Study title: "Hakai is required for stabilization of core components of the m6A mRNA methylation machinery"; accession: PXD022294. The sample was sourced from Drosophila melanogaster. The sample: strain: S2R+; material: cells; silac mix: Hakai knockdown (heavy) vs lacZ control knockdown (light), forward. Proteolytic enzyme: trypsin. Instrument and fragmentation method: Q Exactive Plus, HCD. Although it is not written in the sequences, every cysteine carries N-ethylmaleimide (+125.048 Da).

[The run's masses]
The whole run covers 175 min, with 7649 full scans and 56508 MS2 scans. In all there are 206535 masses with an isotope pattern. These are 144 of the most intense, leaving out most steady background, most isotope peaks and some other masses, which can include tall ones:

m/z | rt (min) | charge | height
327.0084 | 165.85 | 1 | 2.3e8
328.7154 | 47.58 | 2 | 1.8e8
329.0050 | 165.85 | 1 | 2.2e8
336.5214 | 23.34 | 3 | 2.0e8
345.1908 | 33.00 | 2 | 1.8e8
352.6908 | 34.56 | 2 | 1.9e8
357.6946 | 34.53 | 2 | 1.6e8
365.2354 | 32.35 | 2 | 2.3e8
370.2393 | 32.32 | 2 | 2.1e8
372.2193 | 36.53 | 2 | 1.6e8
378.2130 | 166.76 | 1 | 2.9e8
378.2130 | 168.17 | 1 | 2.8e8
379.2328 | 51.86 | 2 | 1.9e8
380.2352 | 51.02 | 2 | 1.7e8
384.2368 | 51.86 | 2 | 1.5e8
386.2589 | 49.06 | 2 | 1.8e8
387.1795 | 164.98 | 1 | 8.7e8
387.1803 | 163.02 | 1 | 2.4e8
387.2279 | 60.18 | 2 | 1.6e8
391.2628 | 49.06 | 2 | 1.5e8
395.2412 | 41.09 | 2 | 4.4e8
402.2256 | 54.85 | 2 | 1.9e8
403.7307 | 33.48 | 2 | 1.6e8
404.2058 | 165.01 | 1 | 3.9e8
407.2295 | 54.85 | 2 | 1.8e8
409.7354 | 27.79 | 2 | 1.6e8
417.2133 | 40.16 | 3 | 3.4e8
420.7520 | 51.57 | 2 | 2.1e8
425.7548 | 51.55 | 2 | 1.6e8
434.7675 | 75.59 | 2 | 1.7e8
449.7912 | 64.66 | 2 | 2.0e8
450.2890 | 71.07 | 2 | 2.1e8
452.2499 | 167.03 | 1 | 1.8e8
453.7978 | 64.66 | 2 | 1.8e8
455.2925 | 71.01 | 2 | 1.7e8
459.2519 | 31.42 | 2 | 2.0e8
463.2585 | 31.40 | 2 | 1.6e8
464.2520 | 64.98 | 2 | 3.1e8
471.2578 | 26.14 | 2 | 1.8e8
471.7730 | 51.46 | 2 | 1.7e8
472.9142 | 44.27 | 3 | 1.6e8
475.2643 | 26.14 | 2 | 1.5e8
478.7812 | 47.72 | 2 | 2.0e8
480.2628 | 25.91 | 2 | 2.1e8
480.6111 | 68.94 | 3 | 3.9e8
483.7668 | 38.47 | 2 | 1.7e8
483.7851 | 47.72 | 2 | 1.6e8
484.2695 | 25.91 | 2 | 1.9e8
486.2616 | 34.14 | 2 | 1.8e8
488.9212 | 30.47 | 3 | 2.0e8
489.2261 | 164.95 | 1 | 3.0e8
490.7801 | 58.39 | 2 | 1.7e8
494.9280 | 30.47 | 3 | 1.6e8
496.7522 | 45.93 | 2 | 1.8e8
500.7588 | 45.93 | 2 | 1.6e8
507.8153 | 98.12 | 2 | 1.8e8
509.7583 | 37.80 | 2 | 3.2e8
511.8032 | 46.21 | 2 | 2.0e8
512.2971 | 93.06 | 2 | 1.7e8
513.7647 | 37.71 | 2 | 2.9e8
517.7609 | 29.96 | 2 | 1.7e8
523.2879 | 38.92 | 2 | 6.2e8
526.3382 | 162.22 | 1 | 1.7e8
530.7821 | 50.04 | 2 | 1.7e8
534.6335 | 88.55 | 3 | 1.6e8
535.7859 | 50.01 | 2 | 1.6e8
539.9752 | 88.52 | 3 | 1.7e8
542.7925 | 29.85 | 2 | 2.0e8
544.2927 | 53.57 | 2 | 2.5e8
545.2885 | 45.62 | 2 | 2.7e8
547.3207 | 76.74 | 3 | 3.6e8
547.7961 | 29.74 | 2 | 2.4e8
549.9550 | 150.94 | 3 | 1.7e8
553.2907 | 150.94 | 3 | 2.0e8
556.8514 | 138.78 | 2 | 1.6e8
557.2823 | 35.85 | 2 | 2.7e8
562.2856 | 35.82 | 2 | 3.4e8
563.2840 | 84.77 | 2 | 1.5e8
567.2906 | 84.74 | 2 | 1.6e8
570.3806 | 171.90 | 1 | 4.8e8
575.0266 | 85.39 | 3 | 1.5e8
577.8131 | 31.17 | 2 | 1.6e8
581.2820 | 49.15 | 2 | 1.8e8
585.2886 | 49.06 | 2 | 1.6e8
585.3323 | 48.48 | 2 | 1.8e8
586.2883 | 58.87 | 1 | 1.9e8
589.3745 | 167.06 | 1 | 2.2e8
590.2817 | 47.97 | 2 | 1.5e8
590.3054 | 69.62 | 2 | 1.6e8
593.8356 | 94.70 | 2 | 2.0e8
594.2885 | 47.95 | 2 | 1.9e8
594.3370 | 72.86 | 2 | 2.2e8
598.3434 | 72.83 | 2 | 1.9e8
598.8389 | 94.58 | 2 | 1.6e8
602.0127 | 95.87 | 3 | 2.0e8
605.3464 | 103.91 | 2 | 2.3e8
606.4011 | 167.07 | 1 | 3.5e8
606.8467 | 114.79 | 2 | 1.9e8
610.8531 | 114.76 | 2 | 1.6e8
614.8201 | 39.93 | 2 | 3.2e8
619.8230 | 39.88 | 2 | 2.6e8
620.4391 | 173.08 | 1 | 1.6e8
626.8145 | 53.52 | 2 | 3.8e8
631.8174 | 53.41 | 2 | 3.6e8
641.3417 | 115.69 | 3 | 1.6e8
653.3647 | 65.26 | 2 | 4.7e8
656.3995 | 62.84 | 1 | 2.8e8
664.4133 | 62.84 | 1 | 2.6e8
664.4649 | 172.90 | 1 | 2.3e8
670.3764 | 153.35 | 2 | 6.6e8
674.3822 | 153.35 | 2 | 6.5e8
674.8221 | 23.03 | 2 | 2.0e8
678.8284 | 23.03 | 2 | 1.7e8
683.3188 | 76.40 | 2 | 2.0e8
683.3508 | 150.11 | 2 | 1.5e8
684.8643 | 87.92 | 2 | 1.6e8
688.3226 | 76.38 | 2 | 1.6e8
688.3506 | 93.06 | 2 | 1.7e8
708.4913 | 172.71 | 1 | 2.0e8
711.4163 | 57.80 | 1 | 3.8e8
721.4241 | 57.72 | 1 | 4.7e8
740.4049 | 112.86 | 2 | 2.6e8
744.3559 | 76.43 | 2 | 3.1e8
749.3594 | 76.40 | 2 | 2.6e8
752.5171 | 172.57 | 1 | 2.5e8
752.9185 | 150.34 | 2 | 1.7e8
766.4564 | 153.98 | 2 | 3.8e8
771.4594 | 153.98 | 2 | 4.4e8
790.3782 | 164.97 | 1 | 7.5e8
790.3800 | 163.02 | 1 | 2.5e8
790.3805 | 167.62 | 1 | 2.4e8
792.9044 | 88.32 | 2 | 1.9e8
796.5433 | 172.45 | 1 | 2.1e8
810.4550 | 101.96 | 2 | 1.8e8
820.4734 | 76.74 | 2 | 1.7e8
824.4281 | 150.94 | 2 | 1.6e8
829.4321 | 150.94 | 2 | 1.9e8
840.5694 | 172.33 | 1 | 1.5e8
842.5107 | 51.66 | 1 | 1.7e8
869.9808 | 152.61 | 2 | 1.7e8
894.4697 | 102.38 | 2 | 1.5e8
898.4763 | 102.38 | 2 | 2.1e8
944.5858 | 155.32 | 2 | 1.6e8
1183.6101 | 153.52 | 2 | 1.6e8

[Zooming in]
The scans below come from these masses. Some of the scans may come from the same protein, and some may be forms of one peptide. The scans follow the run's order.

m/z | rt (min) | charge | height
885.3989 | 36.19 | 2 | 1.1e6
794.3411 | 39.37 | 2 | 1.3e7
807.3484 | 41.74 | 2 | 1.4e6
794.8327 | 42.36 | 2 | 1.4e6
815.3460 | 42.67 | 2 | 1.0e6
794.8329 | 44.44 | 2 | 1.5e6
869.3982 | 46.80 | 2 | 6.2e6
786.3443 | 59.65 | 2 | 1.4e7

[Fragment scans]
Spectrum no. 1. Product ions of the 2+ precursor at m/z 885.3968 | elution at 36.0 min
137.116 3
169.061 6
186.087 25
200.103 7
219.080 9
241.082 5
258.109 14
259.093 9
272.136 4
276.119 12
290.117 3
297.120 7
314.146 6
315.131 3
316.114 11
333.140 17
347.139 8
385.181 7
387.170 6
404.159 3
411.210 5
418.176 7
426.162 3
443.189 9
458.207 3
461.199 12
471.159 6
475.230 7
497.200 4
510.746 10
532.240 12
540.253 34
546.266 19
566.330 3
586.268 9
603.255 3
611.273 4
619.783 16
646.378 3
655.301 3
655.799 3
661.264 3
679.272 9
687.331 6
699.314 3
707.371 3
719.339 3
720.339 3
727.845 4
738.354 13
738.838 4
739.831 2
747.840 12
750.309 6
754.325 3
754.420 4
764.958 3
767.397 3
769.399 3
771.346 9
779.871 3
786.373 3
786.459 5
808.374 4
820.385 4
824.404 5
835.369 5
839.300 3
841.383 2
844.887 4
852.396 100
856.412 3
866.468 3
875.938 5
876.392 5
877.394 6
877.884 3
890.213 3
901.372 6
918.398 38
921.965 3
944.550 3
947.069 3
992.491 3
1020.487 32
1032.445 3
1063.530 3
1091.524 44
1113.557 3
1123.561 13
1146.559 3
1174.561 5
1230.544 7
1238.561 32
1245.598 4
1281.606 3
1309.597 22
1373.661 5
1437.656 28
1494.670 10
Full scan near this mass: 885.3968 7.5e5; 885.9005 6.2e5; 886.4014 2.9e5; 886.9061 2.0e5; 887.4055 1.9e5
Sequences that fit: no confident match

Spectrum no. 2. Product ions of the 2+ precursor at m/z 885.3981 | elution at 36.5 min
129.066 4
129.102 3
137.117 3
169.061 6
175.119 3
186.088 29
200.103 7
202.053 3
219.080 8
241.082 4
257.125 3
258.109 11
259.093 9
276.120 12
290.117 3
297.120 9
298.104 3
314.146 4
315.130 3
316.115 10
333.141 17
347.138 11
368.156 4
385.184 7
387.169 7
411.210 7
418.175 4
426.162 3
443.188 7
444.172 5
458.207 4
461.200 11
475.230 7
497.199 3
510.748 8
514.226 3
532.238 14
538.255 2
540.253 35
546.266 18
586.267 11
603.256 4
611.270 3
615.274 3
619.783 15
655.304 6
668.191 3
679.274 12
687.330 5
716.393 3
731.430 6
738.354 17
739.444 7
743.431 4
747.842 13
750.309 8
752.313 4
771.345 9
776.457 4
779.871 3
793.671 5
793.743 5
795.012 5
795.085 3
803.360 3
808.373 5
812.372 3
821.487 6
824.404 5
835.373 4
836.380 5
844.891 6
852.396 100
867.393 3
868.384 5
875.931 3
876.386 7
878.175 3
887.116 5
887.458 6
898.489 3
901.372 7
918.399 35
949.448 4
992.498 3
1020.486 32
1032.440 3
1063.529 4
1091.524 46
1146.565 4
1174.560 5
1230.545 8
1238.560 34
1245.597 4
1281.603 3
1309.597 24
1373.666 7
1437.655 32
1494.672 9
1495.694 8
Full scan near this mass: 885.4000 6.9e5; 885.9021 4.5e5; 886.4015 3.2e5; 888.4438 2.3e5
Sequences that fit: none found

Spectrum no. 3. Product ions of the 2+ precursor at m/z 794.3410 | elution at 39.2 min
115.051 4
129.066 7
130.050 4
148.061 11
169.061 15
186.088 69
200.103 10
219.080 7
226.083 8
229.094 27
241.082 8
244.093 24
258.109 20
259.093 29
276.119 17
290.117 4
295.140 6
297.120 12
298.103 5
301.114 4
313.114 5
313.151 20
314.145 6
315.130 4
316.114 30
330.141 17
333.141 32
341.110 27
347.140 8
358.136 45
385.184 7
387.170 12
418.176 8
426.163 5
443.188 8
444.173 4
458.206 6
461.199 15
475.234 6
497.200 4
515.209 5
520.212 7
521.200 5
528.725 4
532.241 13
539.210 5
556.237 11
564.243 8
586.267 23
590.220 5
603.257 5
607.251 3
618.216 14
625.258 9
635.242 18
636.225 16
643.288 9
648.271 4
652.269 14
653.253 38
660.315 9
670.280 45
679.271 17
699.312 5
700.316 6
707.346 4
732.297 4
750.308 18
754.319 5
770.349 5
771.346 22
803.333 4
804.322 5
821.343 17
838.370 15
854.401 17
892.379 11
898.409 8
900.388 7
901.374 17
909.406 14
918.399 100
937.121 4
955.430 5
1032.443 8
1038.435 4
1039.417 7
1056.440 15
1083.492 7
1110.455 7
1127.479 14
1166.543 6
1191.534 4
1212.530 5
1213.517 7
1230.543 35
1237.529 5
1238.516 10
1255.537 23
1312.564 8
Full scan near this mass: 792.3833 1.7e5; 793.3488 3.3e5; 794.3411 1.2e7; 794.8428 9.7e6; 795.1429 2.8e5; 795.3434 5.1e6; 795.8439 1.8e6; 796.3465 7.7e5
Sequences that fit: {"GGNEPTNPAAM(+15.99)AQGQE": "secure, 99%"}
From: T-complex protein 1 subunit gamma (CCT3, P48605)
Fragment matches: y1 = 148.061, y2 = 276.119, y3 = 333.141, y4 = 461.199, y5 = 532.241, y6 = 679.271, y7 = 750.308, y8 = 821.343, y9 = 918.399, y10 = 1032.443, y12 = 1230.543, b2 = 115.051, b3 = 229.094, b4 = 358.136, b6 = 556.237, b7 = 670.280, b9 = 838.370, b10 = 909.406, b11 = 1056.440, b12 = 1127.479, b13 = 1255.537, b14 = 1312.564, y1-H2O = 130.050, y2-H2O = 258.109, y2-NH3 = 259.093, y3-H2O = 315.130, y3-NH3 = 316.114, y4-H2O = 443.188, y4-NH3 = 444.173, y5-NH3 = 515.209, y7-H2O = 732.297, y8-H2O = 803.333, y8-NH3 = 804.322, y9-CH4SO = 854.401, y9-H2O = 900.388, y9-NH3 = 901.374, y12-CH4SO = 1166.543, y12-H2O = 1212.530, y12-NH3 = 1213.517, b4-NH3 = 341.110, b6-NH3 = 539.210, b7-H2O = 652.269, b7-NH3 = 653.253, b10-NH3 = 892.379, b11-H2O = 1038.435, b11-NH3 = 1039.417, b12-NH3 = 1110.455, b13-CH4SO = 1191.534, b13-H2O = 1237.529, b13-NH3 = 1238.516, a4 = 330.141, internal QG = 186.088, internal AQ = 200.103, internal AM(+15.99) = 219.080, internal NE-H2O = 226.083, internal NE = 244.093, internal AAM(+15.99) = 290.117, internal PTN-H2O = 295.140, internal GNE = 301.114, internal PTN = 313.151, internal QGQ = 314.145, internal M(+15.99)AQ = 347.140, internal AQGQ = 385.184, internal PAAM(+15.99) = 387.170, internal AM(+15.99)AQ = 418.176, internal PAAM(+15.99)A = 458.206, internal PAAM(+15.99)AQ = 586.267

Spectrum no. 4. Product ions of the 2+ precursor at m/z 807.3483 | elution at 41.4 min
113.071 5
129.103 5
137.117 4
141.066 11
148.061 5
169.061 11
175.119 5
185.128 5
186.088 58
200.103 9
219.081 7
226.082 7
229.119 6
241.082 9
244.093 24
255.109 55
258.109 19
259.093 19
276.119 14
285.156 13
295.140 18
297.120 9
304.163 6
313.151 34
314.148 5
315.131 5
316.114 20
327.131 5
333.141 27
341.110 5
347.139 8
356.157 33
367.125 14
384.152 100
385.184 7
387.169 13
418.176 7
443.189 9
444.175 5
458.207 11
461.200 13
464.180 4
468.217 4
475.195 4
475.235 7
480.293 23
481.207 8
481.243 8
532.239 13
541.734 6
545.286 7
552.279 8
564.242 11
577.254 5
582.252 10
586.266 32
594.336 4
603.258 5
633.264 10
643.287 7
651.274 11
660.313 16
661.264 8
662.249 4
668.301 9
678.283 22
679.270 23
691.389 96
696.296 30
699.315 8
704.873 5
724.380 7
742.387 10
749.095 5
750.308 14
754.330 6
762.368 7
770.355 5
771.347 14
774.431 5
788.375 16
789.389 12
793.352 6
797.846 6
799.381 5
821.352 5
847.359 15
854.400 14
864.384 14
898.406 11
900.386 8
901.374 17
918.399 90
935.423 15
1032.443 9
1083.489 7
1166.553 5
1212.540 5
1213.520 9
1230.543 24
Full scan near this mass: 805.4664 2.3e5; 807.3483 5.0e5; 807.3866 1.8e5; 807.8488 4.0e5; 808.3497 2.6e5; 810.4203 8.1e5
Relative to scan 3, this peptide measures about 26.01 Da heavier. The peaks in common include scan 3's y4, y5, y6, y7, y8, y9, y10 and y12. Moved by the same mass: scan 3's b2 to 141.066, b3 to 255.109, b4 to 384.152, b6 to 582.252, b7 to 696.296.
Sequences that fit: {"(+26.02)-GGNEPTNPAAM(+15.99)AQGQE": "favoured, 65%"}
From: T-complex protein 1 subunit gamma (CCT3, P48605), if the peptide is right
Fragment matches: y1 = 148.061, y2 = 276.119, y3 = 333.141, y4 = 461.200, y5 = 532.239, y6 = 679.270, y7 = 750.308, y8 = 821.352, y9 = 918.399, y10 = 1032.443, y12 = 1230.543, b2 = 141.066, b3 = 255.109, b4 = 384.152, b5 = 481.207, b6 = 582.252, b7 = 696.296, b8 = 793.352, b9 = 864.384, b10 = 935.423, y2-H2O = 258.109, y2-NH3 = 259.093, y3-H2O = 315.131, y3-NH3 = 316.114, y4-H2O = 443.189, y4-NH3 = 444.175, y6-H2O = 661.264, y6-NH3 = 662.249, y9-CH4SO = 854.400, y9-H2O = 900.386, y9-NH3 = 901.374, y12-H2O = 1212.540, y12-NH3 = 1213.520, b4-NH3 = 367.125, b5-NH3 = 464.180, b6-H2O = 564.242, b7-H2O = 678.283, b9-NH3 = 847.359, a2 = 113.071, a4 = 356.157, a7 = 668.301, internal QG = 186.088, internal AQ = 200.103, internal AM(+15.99) = 219.081, internal NE-H2O = 226.082, internal NE = 244.093, internal PTN-H2O = 295.140, internal PTN = 313.151, internal QGQ = 314.148, internal M(+15.99)AQ = 347.139, internal AQGQ = 385.184, internal PAAM(+15.99) = 387.169, internal AM(+15.99)AQ = 418.176, internal PAAM(+15.99)A = 458.207, internal PTNPA = 481.243, internal PTNPAA = 552.279, internal PAAM(+15.99)AQ = 586.266

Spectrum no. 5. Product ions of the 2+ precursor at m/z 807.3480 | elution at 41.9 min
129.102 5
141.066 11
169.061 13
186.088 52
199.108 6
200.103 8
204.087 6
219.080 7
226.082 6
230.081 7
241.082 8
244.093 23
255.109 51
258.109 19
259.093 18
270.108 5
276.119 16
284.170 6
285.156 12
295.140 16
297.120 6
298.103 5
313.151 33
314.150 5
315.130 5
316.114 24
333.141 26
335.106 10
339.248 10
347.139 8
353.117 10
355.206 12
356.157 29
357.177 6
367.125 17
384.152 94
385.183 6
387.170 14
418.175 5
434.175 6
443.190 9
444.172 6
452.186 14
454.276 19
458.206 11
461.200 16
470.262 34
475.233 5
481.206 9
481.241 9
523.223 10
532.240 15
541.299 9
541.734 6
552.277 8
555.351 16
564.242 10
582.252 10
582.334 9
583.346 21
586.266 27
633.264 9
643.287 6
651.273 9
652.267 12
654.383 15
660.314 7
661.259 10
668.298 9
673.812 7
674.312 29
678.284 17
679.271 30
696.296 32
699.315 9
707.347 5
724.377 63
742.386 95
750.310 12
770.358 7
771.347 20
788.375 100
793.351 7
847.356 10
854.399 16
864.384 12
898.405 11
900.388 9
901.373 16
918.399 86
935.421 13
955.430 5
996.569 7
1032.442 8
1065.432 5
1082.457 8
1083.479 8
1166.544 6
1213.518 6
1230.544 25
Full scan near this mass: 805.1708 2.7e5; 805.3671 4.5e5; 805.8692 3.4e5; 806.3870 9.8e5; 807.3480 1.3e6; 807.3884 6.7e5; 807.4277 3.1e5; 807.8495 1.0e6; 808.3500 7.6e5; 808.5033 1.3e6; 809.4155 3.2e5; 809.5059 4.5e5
Compared with scan 3, this peptide measures about 26.01 Da heavier. Shared peaks include that scan's y3, y4, y5, y6, y7, y9, y10 and y12. Shifted by that mass: scan 3's b2 to 141.066, b3 to 255.109, b4 to 384.152, b6 to 582.252, b7 to 696.296.
Sequences that fit: {"(+26.02)-GGNEPTNPAAM(+15.99)AQGQE": "favoured, 65%"}
From: T-complex protein 1 subunit gamma (CCT3, P48605), if the peptide is right
Fragment matches: y2 = 276.119, y3 = 333.141, y4 = 461.200, y5 = 532.240, y6 = 679.271, y7 = 750.310, y9 = 918.399, y10 = 1032.442, y12 = 1230.544, b2 = 141.066, b3 = 255.109, b4 = 384.152, b5 = 481.206, b6 = 582.252, b7 = 696.296, b8 = 793.351, b9 = 864.384, b10 = 935.421, b11 = 1082.457, y2-H2O = 258.109, y2-NH3 = 259.093, y3-H2O = 315.130, y3-NH3 = 316.114, y4-H2O = 443.190, y4-NH3 = 444.172, y6-H2O = 661.259, y9-CH4SO = 854.399, y9-H2O = 900.388, y9-NH3 = 901.373, y12-CH4SO = 1166.544, y12-NH3 = 1213.518, b4-NH3 = 367.125, b6-H2O = 564.242, b7-H2O = 678.284, b9-NH3 = 847.356, b11-NH3 = 1065.432, a4 = 356.157, a7 = 668.298, internal PTN-H2O = 295.140, internal PTN = 313.151, internal M(+15.99)AQ = 347.139, internal AQGQ = 385.183, internal PAAM(+15.99) = 387.170, internal AM(+15.99)AQ = 418.175, internal PAAM(+15.99)A = 458.206, internal PTNPA = 481.241, internal PTNPAA = 552.277, internal PAAM(+15.99)AQ = 586.266

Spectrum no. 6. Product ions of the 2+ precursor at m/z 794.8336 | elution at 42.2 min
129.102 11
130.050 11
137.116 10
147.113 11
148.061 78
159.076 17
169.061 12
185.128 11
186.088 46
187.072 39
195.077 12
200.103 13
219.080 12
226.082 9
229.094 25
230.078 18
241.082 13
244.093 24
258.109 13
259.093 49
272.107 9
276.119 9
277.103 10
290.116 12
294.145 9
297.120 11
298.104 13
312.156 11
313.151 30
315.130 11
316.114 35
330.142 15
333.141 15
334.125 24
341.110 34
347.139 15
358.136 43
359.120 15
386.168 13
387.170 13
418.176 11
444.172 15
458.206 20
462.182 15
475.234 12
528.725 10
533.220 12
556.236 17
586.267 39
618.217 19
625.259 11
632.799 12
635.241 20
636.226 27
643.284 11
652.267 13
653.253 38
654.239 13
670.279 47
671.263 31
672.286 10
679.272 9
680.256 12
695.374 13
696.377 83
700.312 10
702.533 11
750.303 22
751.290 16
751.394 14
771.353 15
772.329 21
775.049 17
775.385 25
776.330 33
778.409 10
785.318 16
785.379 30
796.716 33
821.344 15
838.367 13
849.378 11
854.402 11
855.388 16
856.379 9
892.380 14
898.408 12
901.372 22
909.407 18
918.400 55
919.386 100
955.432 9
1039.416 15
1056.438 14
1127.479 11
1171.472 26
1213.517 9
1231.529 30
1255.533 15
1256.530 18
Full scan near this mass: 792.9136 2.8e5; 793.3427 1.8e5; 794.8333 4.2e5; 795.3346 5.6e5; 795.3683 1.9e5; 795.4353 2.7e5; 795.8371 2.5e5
Relative to scan 3, the neutral mass is about 0.99 Da heavier. The peaks in common include that scan's b7, b9, b10, b11, b12, y1, y2 and y3. Moved by the same mass: scan 3's b13 to 1256.530, y4 to 462.182, y5 to 533.220, y6 to 680.256, y7 to 751.290.
Sequences that fit: {"GGNEPTNPAAM(+15.99)AQ(+0.98)GQE": "probable, 95%"}
From: T-complex protein 1 subunit gamma (CCT3, P48605)
Fragment matches: y1 = 148.061, y2 = 276.119, y3 = 333.141, y4 = 462.182, y5 = 533.220, y6 = 680.256, y7 = 751.290, y9 = 919.386, y12 = 1231.529, b3 = 229.094, b4 = 358.136, b6 = 556.236, b7 = 670.279, b9 = 838.367, b10 = 909.407, b11 = 1056.438, b12 = 1127.479, b13 = 1256.530, y1-H2O = 130.050, y2-H2O = 258.109, y2-NH3 = 259.093, y3-H2O = 315.130, y3-NH3 = 316.114, y4-H2O = 444.172, y9-CH4SO = 855.388, y9-H2O = 901.372, y12-H2O = 1213.517, b4-NH3 = 341.110, b7-H2O = 652.267, b7-NH3 = 653.253, b8-NH3 = 750.303, b9-NH3 = 821.344, b10-NH3 = 892.380, b11-NH3 = 1039.416, a4 = 330.142, internal Q(+0.98)G-CO = 159.076, internal GQ = 186.088, internal Q(+0.98)G = 187.072, internal AM(+15.99) = 219.080, internal NE-H2O = 226.082, internal NE = 244.093, internal AAM(+15.99) = 290.116, internal PTN = 313.151, internal AQ(+0.98)GQ = 386.168, internal PAAM(+15.99) = 387.170, internal PAAM(+15.99)A = 458.206

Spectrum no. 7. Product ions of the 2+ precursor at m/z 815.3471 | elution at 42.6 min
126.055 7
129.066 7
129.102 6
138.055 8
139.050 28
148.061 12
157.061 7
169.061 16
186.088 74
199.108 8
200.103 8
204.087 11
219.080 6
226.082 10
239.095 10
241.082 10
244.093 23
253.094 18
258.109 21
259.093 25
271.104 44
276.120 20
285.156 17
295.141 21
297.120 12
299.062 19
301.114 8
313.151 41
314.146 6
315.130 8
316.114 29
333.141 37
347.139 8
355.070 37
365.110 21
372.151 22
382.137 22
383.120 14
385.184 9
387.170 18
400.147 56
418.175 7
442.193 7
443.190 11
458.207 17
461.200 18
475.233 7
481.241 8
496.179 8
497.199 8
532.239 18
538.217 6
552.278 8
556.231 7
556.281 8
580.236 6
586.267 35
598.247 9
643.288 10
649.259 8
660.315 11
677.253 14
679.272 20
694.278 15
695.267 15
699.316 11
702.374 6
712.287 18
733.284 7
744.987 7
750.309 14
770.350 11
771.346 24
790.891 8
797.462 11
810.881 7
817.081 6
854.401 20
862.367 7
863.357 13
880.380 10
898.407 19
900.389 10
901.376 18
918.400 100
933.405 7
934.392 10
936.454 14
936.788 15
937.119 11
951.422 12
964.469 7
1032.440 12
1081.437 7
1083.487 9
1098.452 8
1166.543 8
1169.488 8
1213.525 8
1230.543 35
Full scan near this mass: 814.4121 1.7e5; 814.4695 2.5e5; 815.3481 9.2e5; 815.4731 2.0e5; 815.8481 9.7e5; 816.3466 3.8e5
Sequences that fit: no peptide assigned

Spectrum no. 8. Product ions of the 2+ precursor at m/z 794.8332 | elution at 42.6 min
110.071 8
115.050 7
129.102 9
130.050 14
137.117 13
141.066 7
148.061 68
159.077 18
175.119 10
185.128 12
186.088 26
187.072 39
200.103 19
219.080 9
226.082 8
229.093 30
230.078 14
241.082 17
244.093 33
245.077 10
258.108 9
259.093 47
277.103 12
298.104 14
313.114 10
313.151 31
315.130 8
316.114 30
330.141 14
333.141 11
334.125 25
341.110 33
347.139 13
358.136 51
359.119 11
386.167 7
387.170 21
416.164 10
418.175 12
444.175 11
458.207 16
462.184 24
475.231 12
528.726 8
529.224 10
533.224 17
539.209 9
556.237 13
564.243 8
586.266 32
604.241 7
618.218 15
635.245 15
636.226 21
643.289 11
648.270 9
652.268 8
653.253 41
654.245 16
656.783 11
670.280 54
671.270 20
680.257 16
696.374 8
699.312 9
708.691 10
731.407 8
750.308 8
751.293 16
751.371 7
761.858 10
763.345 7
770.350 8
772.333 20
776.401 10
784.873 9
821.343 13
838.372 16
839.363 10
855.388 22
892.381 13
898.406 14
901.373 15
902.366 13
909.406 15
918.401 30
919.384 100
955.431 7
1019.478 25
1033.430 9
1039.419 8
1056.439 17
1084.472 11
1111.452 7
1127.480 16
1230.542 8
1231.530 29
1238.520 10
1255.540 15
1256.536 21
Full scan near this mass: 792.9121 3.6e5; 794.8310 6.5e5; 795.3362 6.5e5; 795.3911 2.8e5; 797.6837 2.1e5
Same precursor as scan 6 and at about the same time. A modification may sit on another residue here, which would move the fragments between the two sites. The peaks in common include scan 6's b12, y1, y4, y5, y6, y7, y9 and y12.
Sequences that fit: {"GGNEPTNPAAM(+15.99)AQGQ(+0.98)E": "probable, 85%", "GGNEPTNPAAM(+15.99)AQ(+0.98)GQE": "outside chance, 10%"}
Localization is not certain.
From: T-complex protein 1 subunit gamma (CCT3, P48605)
Fragment matches (first sequence): y1 = 148.061, y2 = 277.103, y3 = 334.125, y4 = 462.184, y5 = 533.224, y6 = 680.257, y7 = 751.293, y9 = 919.384, y10 = 1033.430, y12 = 1231.530, b2 = 115.050, b3 = 229.093, b4 = 358.136, b6 = 556.237, b7 = 670.280, b9 = 838.372, b10 = 909.406, b11 = 1056.439, b12 = 1127.480, b13 = 1255.540, y1-H2O = 130.050, y2-H2O = 259.093, y3-H2O = 316.114, y4-H2O = 444.175, y9-CH4SO = 855.388, y9-H2O = 901.373, y9-NH3 = 902.366, b4-NH3 = 341.110, b6-NH3 = 539.209, b7-H2O = 652.268, b7-NH3 = 653.253, b8-NH3 = 750.308, b9-NH3 = 821.343, b10-NH3 = 892.381, b11-NH3 = 1039.419, b13-NH3 = 1238.520, a4 = 330.141, internal GQ(+0.98)-CO = 159.077, internal QG = 186.088, internal GQ(+0.98) = 187.072, internal AQ = 200.103, internal AM(+15.99) = 219.080, internal NE-H2O = 226.082, internal NE = 244.093, internal PTN = 313.151, internal QGQ(+0.98) = 315.130, internal M(+15.99)AQ = 347.139, internal AQGQ(+0.98) = 386.167, internal PAAM(+15.99) = 387.170, internal AM(+15.99)AQ = 418.175, internal PAAM(+15.99)A = 458.207, internal PAAM(+15.99)AQ = 586.266, b13 isotope = 1256.536

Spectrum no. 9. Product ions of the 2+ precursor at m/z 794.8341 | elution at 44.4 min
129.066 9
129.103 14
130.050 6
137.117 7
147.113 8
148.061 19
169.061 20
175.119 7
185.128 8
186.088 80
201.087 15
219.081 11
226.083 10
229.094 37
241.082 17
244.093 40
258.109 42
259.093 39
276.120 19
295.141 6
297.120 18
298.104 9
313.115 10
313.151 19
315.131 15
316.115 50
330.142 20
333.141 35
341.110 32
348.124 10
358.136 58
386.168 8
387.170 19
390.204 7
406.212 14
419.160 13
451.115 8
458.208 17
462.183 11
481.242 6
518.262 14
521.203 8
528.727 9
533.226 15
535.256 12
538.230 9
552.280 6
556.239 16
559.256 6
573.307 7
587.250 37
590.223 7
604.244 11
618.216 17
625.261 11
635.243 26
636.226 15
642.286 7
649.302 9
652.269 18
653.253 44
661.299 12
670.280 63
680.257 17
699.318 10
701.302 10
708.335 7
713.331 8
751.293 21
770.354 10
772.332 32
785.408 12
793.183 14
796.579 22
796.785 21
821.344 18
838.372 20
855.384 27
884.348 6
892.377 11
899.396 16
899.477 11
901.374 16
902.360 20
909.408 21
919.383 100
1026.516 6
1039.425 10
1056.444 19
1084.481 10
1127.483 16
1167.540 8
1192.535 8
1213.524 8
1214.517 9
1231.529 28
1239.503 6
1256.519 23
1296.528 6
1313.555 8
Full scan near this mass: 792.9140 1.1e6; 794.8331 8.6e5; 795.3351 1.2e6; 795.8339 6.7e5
The same precursor as scan 6, but 2 min later. The peaks in common include scan 6's y2, y3, y4, y5, y6, y7, y9 and y12.
Sequences that fit: {"GGNEPTNPAAM(+15.99)AQ(+0.98)GQE": "secure, 99%"}
From: T-complex protein 1 subunit gamma (CCT3, P48605)
Fragment matches: y1 = 148.061, y2 = 276.120, y3 = 333.141, y4 = 462.183, y5 = 533.226, y6 = 680.257, y7 = 751.293, y9 = 919.383, y12 = 1231.529, b3 = 229.094, b4 = 358.136, b6 = 556.239, b7 = 670.280, b9 = 838.372, b10 = 909.408, b11 = 1056.444, b12 = 1127.483, b13 = 1256.519, b14 = 1313.555, y1-H2O = 130.050, y2-H2O = 258.109, y2-NH3 = 259.093, y3-H2O = 315.131, y3-NH3 = 316.115, y9-CH4SO = 855.384, y9-H2O = 901.374, y9-NH3 = 902.360, y12-H2O = 1213.524, b4-NH3 = 341.110, b6-H2O = 538.230, b7-H2O = 652.269, b7-NH3 = 653.253, b9-NH3 = 821.344, b10-NH3 = 892.377, b11-NH3 = 1039.425, b13-NH3 = 1239.503, b14-NH3 = 1296.528, a4 = 330.142, a7 = 642.286, internal GQ = 186.088, internal AQ(+0.98) = 201.087, internal AM(+15.99) = 219.081, internal NE-H2O = 226.083, internal NE = 244.093, internal PTN-H2O = 295.141, internal PTN = 313.151, internal M(+15.99)AQ(+0.98) = 348.124, internal AQ(+0.98)GQ = 386.168, internal PAAM(+15.99) = 387.170, internal AM(+15.99)AQ(+0.98) = 419.160, internal PAAM(+15.99)A = 458.208, internal PTNPA = 481.242, internal PTNPAA = 552.280, internal PAAM(+15.99)AQ(+0.98) = 587.250, y12-H2O isotope = 1214.517

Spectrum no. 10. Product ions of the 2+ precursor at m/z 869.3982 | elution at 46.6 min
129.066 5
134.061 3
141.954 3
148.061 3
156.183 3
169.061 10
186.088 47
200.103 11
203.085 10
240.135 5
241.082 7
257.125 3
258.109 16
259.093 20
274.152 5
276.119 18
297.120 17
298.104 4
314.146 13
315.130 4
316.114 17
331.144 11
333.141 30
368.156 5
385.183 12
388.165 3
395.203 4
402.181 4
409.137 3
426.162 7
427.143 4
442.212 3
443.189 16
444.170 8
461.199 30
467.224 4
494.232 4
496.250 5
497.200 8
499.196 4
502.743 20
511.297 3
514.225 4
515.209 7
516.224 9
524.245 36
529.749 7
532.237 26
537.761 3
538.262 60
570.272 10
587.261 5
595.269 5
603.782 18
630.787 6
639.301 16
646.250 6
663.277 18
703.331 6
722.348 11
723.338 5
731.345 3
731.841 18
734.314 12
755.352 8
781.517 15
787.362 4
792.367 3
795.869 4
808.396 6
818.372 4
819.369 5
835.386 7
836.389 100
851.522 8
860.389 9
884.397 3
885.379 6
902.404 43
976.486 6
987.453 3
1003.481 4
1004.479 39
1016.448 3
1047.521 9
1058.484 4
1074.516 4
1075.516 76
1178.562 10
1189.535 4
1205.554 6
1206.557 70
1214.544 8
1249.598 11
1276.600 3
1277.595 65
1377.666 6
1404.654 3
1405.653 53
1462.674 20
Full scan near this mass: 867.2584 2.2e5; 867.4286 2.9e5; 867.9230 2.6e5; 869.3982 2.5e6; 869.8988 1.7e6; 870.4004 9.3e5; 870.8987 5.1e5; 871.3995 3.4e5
Compared with scan 3, the neutral mass is about 150.11 Da heavier. The peaks in common include that scan's y1, y2, y3, y4 and y5. Moved by the same mass: that scan's b11 to 1206.557 (b12 here), b12 to 1277.595 (b13 here), b13 to 1405.653 (b14 here), b14 to 1462.674 (b15 here).
Sequences that fit: {"R(+10.01)GGNEPTNPAAMAQGQE": "secure, 99%"}
From: T-complex protein 1 subunit gamma (CCT3, P48605)
Fragment matches: y1 = 148.061, y2 = 276.119, y3 = 333.141, y4 = 461.199, y5 = 532.237, y6 = 663.277, y7 = 734.314, y9 = 902.404, y10 = 1016.448, y12 = 1214.544, b4 = 395.203, b5 = 524.245, b7 = 722.348, b8 = 836.389, b9²⁺ = 467.224, b10 = 1004.479, b10²⁺ = 502.743, b11 = 1075.516, b11²⁺ = 538.262, b12 = 1206.557, b12²⁺ = 603.782, b13 = 1277.595, b13²⁺ = 639.301, b14 = 1405.653, b14²⁺ = 703.331, b15 = 1462.674, b15²⁺ = 731.841, b16²⁺ = 795.869, y2-H2O = 258.109, y2-NH3 = 259.093, y3-H2O = 315.130, y3-NH3 = 316.114, y4-H2O = 443.189, y4-NH3 = 444.170, y5-H2O = 514.225, y5-NH3 = 515.209, y6-NH3 = 646.250, y9-H2O = 884.397, y9-NH3 = 885.379, b8-H2O = 818.372, b8-NH3 = 819.369, b10-NH3 = 987.453, b10-NH3²⁺ = 494.232, b11-NH3 = 1058.484, b11-NH3²⁺ = 529.749, b12-NH3 = 1189.535, b12-NH3²⁺ = 595.269, b13-NH3²⁺ = 630.787, b16-NH3²⁺ = 787.362, a5 = 496.250, a8 = 808.396, a10 = 976.486, a11 = 1047.521, a12 = 1178.562, a13 = 1249.598, a14 = 1377.666, p-H2O²⁺ = 860.389, internal QG = 186.088, internal AQ = 200.103, internal AM = 203.085, internal PAA = 240.135, internal AQG = 257.125, internal QGQ = 314.146, internal MAQ = 331.144, internal AQGQ = 385.183, internal MAQG = 388.165, internal AMAQ = 402.181, internal PAAMA = 442.212, internal PAAMAQ = 570.272

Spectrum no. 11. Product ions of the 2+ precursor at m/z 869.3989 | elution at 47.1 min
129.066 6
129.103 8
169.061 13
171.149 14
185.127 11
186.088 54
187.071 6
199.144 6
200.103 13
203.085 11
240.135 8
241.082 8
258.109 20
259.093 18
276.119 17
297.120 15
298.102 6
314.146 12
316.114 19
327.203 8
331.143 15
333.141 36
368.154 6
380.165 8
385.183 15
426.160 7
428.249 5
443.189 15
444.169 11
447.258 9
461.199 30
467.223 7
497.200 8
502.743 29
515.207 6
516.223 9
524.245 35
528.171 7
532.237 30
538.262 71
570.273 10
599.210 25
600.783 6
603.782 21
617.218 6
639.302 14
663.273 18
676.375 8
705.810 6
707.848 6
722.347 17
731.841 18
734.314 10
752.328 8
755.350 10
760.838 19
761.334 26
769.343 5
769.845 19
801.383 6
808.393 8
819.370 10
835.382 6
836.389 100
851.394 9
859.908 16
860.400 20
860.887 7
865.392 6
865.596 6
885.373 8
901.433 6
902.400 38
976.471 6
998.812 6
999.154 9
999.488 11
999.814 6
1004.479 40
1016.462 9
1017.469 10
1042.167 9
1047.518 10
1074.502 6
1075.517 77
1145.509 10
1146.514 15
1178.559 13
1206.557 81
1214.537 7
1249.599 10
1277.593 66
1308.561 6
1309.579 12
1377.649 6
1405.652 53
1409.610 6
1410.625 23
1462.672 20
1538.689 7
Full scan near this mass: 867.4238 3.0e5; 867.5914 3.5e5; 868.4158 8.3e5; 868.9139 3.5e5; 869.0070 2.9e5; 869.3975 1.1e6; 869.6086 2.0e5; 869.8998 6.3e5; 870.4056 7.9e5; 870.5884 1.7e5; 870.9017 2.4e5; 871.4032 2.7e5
Same precursor as scan 10 and at about the same time. The peaks in common include scan 10's y2, y3, y4, y5, y6, y7, y9 and y12.
Sequences that fit: {"R(+10.01)GGNEPTNPAAMAQGQE": "secure, 99%"}
From: T-complex protein 1 subunit gamma (CCT3, P48605)
Fragment matches: y2 = 276.119, y3 = 333.141, y4 = 461.199, y5 = 532.237, y6 = 663.273, y7 = 734.314, y9 = 902.400, y12 = 1214.537, b5 = 524.245, b7 = 722.347, b8 = 836.389, b9²⁺ = 467.223, b10 = 1004.479, b10²⁺ = 502.743, b11 = 1075.517, b11²⁺ = 538.262, b12 = 1206.557, b12²⁺ = 603.782, b13 = 1277.593, b13²⁺ = 639.302, b14 = 1405.652, b15 = 1462.672, b15²⁺ = 731.841, y2-H2O = 258.109, y2-NH3 = 259.093, y3-NH3 = 316.114, y4-H2O = 443.189, y4-NH3 = 444.169, y5-NH3 = 515.207, y9-NH3 = 885.373, b8-NH3 = 819.370, a8 = 808.393, a11 = 1047.518, a12 = 1178.559, a13 = 1249.599, a14 = 1377.649, p-H2O²⁺ = 860.400, p-NH3²⁺ = 860.887, internal QG = 186.088, internal AQ = 200.103, internal AM = 203.085, internal PAA = 240.135, internal QGQ = 314.146, internal MAQ = 331.143, internal AQGQ = 385.183, internal PAAMAQ = 570.273

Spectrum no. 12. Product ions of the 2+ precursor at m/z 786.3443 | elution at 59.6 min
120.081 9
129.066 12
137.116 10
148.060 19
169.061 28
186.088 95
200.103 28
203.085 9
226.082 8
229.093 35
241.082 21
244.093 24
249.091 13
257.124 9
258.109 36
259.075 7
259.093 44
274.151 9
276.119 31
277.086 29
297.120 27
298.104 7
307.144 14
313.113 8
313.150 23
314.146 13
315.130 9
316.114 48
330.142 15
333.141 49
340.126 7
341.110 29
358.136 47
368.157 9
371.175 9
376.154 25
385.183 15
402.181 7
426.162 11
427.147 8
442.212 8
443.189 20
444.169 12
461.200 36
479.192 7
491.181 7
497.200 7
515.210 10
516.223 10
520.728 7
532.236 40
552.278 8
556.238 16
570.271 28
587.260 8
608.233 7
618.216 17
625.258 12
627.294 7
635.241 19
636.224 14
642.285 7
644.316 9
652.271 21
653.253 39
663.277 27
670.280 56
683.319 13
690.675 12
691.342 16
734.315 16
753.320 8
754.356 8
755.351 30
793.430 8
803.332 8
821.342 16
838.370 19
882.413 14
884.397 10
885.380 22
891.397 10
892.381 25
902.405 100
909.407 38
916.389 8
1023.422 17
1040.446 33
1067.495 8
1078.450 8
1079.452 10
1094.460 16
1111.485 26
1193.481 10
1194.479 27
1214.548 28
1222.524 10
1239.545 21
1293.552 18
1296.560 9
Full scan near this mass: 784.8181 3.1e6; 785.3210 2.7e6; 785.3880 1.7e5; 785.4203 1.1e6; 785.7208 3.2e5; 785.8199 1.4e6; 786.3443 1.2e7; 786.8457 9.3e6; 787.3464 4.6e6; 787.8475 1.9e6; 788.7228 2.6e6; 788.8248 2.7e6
Against scan 3, this peptide measures about 15.99 Da lighter. Shared peaks include scan 3's b7, b9, b10, y1, y2, y3, y4 and y5. Shifted by that mass: scan 3's b11 to 1040.446, b12 to 1111.485, b13 to 1239.545, b14 to 1296.560, y6 to 663.277.
Sequences that fit: {"GGNEPTNPAAMAQGQE": "secure, 99%"}
From: T-complex protein 1 subunit gamma (CCT3, P48605)
Fragment matches: y1 = 148.060, y2 = 276.119, y3 = 333.141, y4 = 461.200, y5 = 532.236, y6 = 663.277, y7 = 734.315, y9 = 902.405, y12 = 1214.548, b3 = 229.093, b4 = 358.136, b6 = 556.238, b7 = 670.280, b9 = 838.370, b10 = 909.407, b11 = 1040.446, b12 = 1111.485, b13 = 1239.545, b14 = 1296.560, y2-H2O = 258.109, y2-NH3 = 259.093, y3-H2O = 315.130, y3-NH3 = 316.114, y4-H2O = 443.189, y4-NH3 = 444.169, y5-NH3 = 515.210, y9-H2O = 884.397, y9-NH3 = 885.380, b4-H2O = 340.126, b4-NH3 = 341.110, b7-H2O = 652.271, b7-NH3 = 653.253, b9-NH3 = 821.342, b10-H2O = 891.397, b10-NH3 = 892.381, b11-NH3 = 1023.422, b12-NH3 = 1094.460, b13-NH3 = 1222.524, a4 = 330.142, a7 = 642.285, internal QG = 186.088, internal AQ = 200.103, internal AM = 203.085, internal NE-H2O = 226.082, internal NE = 244.093, internal AQG = 257.124, internal PTN = 313.150, internal QGQ = 314.146, internal PAAM = 371.175, internal AQGQ = 385.183, internal AMAQ = 402.181, internal PAAMA = 442.212, internal PTNPAA = 552.278, internal PAAMAQ = 570.271
Probably co-isolated: M(+15.99)EVDYEPACNEK/2 at m/z 784.82, with b2 = 277.086, b3 = 376.154, b4 = 491.181, y8 = 1078.450, y9 = 1193.481

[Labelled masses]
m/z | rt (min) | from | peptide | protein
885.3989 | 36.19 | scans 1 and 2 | no label | -
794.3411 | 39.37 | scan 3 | GGNEPTNPAAM(+15.99)AQGQE | CCT3
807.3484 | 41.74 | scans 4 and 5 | (+26.02)-GGNEPTNPAAM(+15.99)AQGQE (uncertain) | CCT3, if the peptide is right
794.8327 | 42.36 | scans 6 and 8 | GGNEPTNPAAM(+15.99)AQ(+0.98)GQE | CCT3
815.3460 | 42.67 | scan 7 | no label | -
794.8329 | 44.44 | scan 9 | GGNEPTNPAAM(+15.99)AQ(+0.98)GQE | CCT3
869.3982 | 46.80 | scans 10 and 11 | R(+10.01)GGNEPTNPAAMAQGQE | CCT3
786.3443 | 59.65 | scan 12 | GGNEPTNPAAMAQGQE | CCT3

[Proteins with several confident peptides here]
- Scans 3, 6, 8, 9, 10, 11 and 12: 2 peptides of T-complex protein 1 subunit gamma (CCT3, P48605). These scans cover residues 528-544 of its 544 residues. Scans 4 and 5 may belong here too.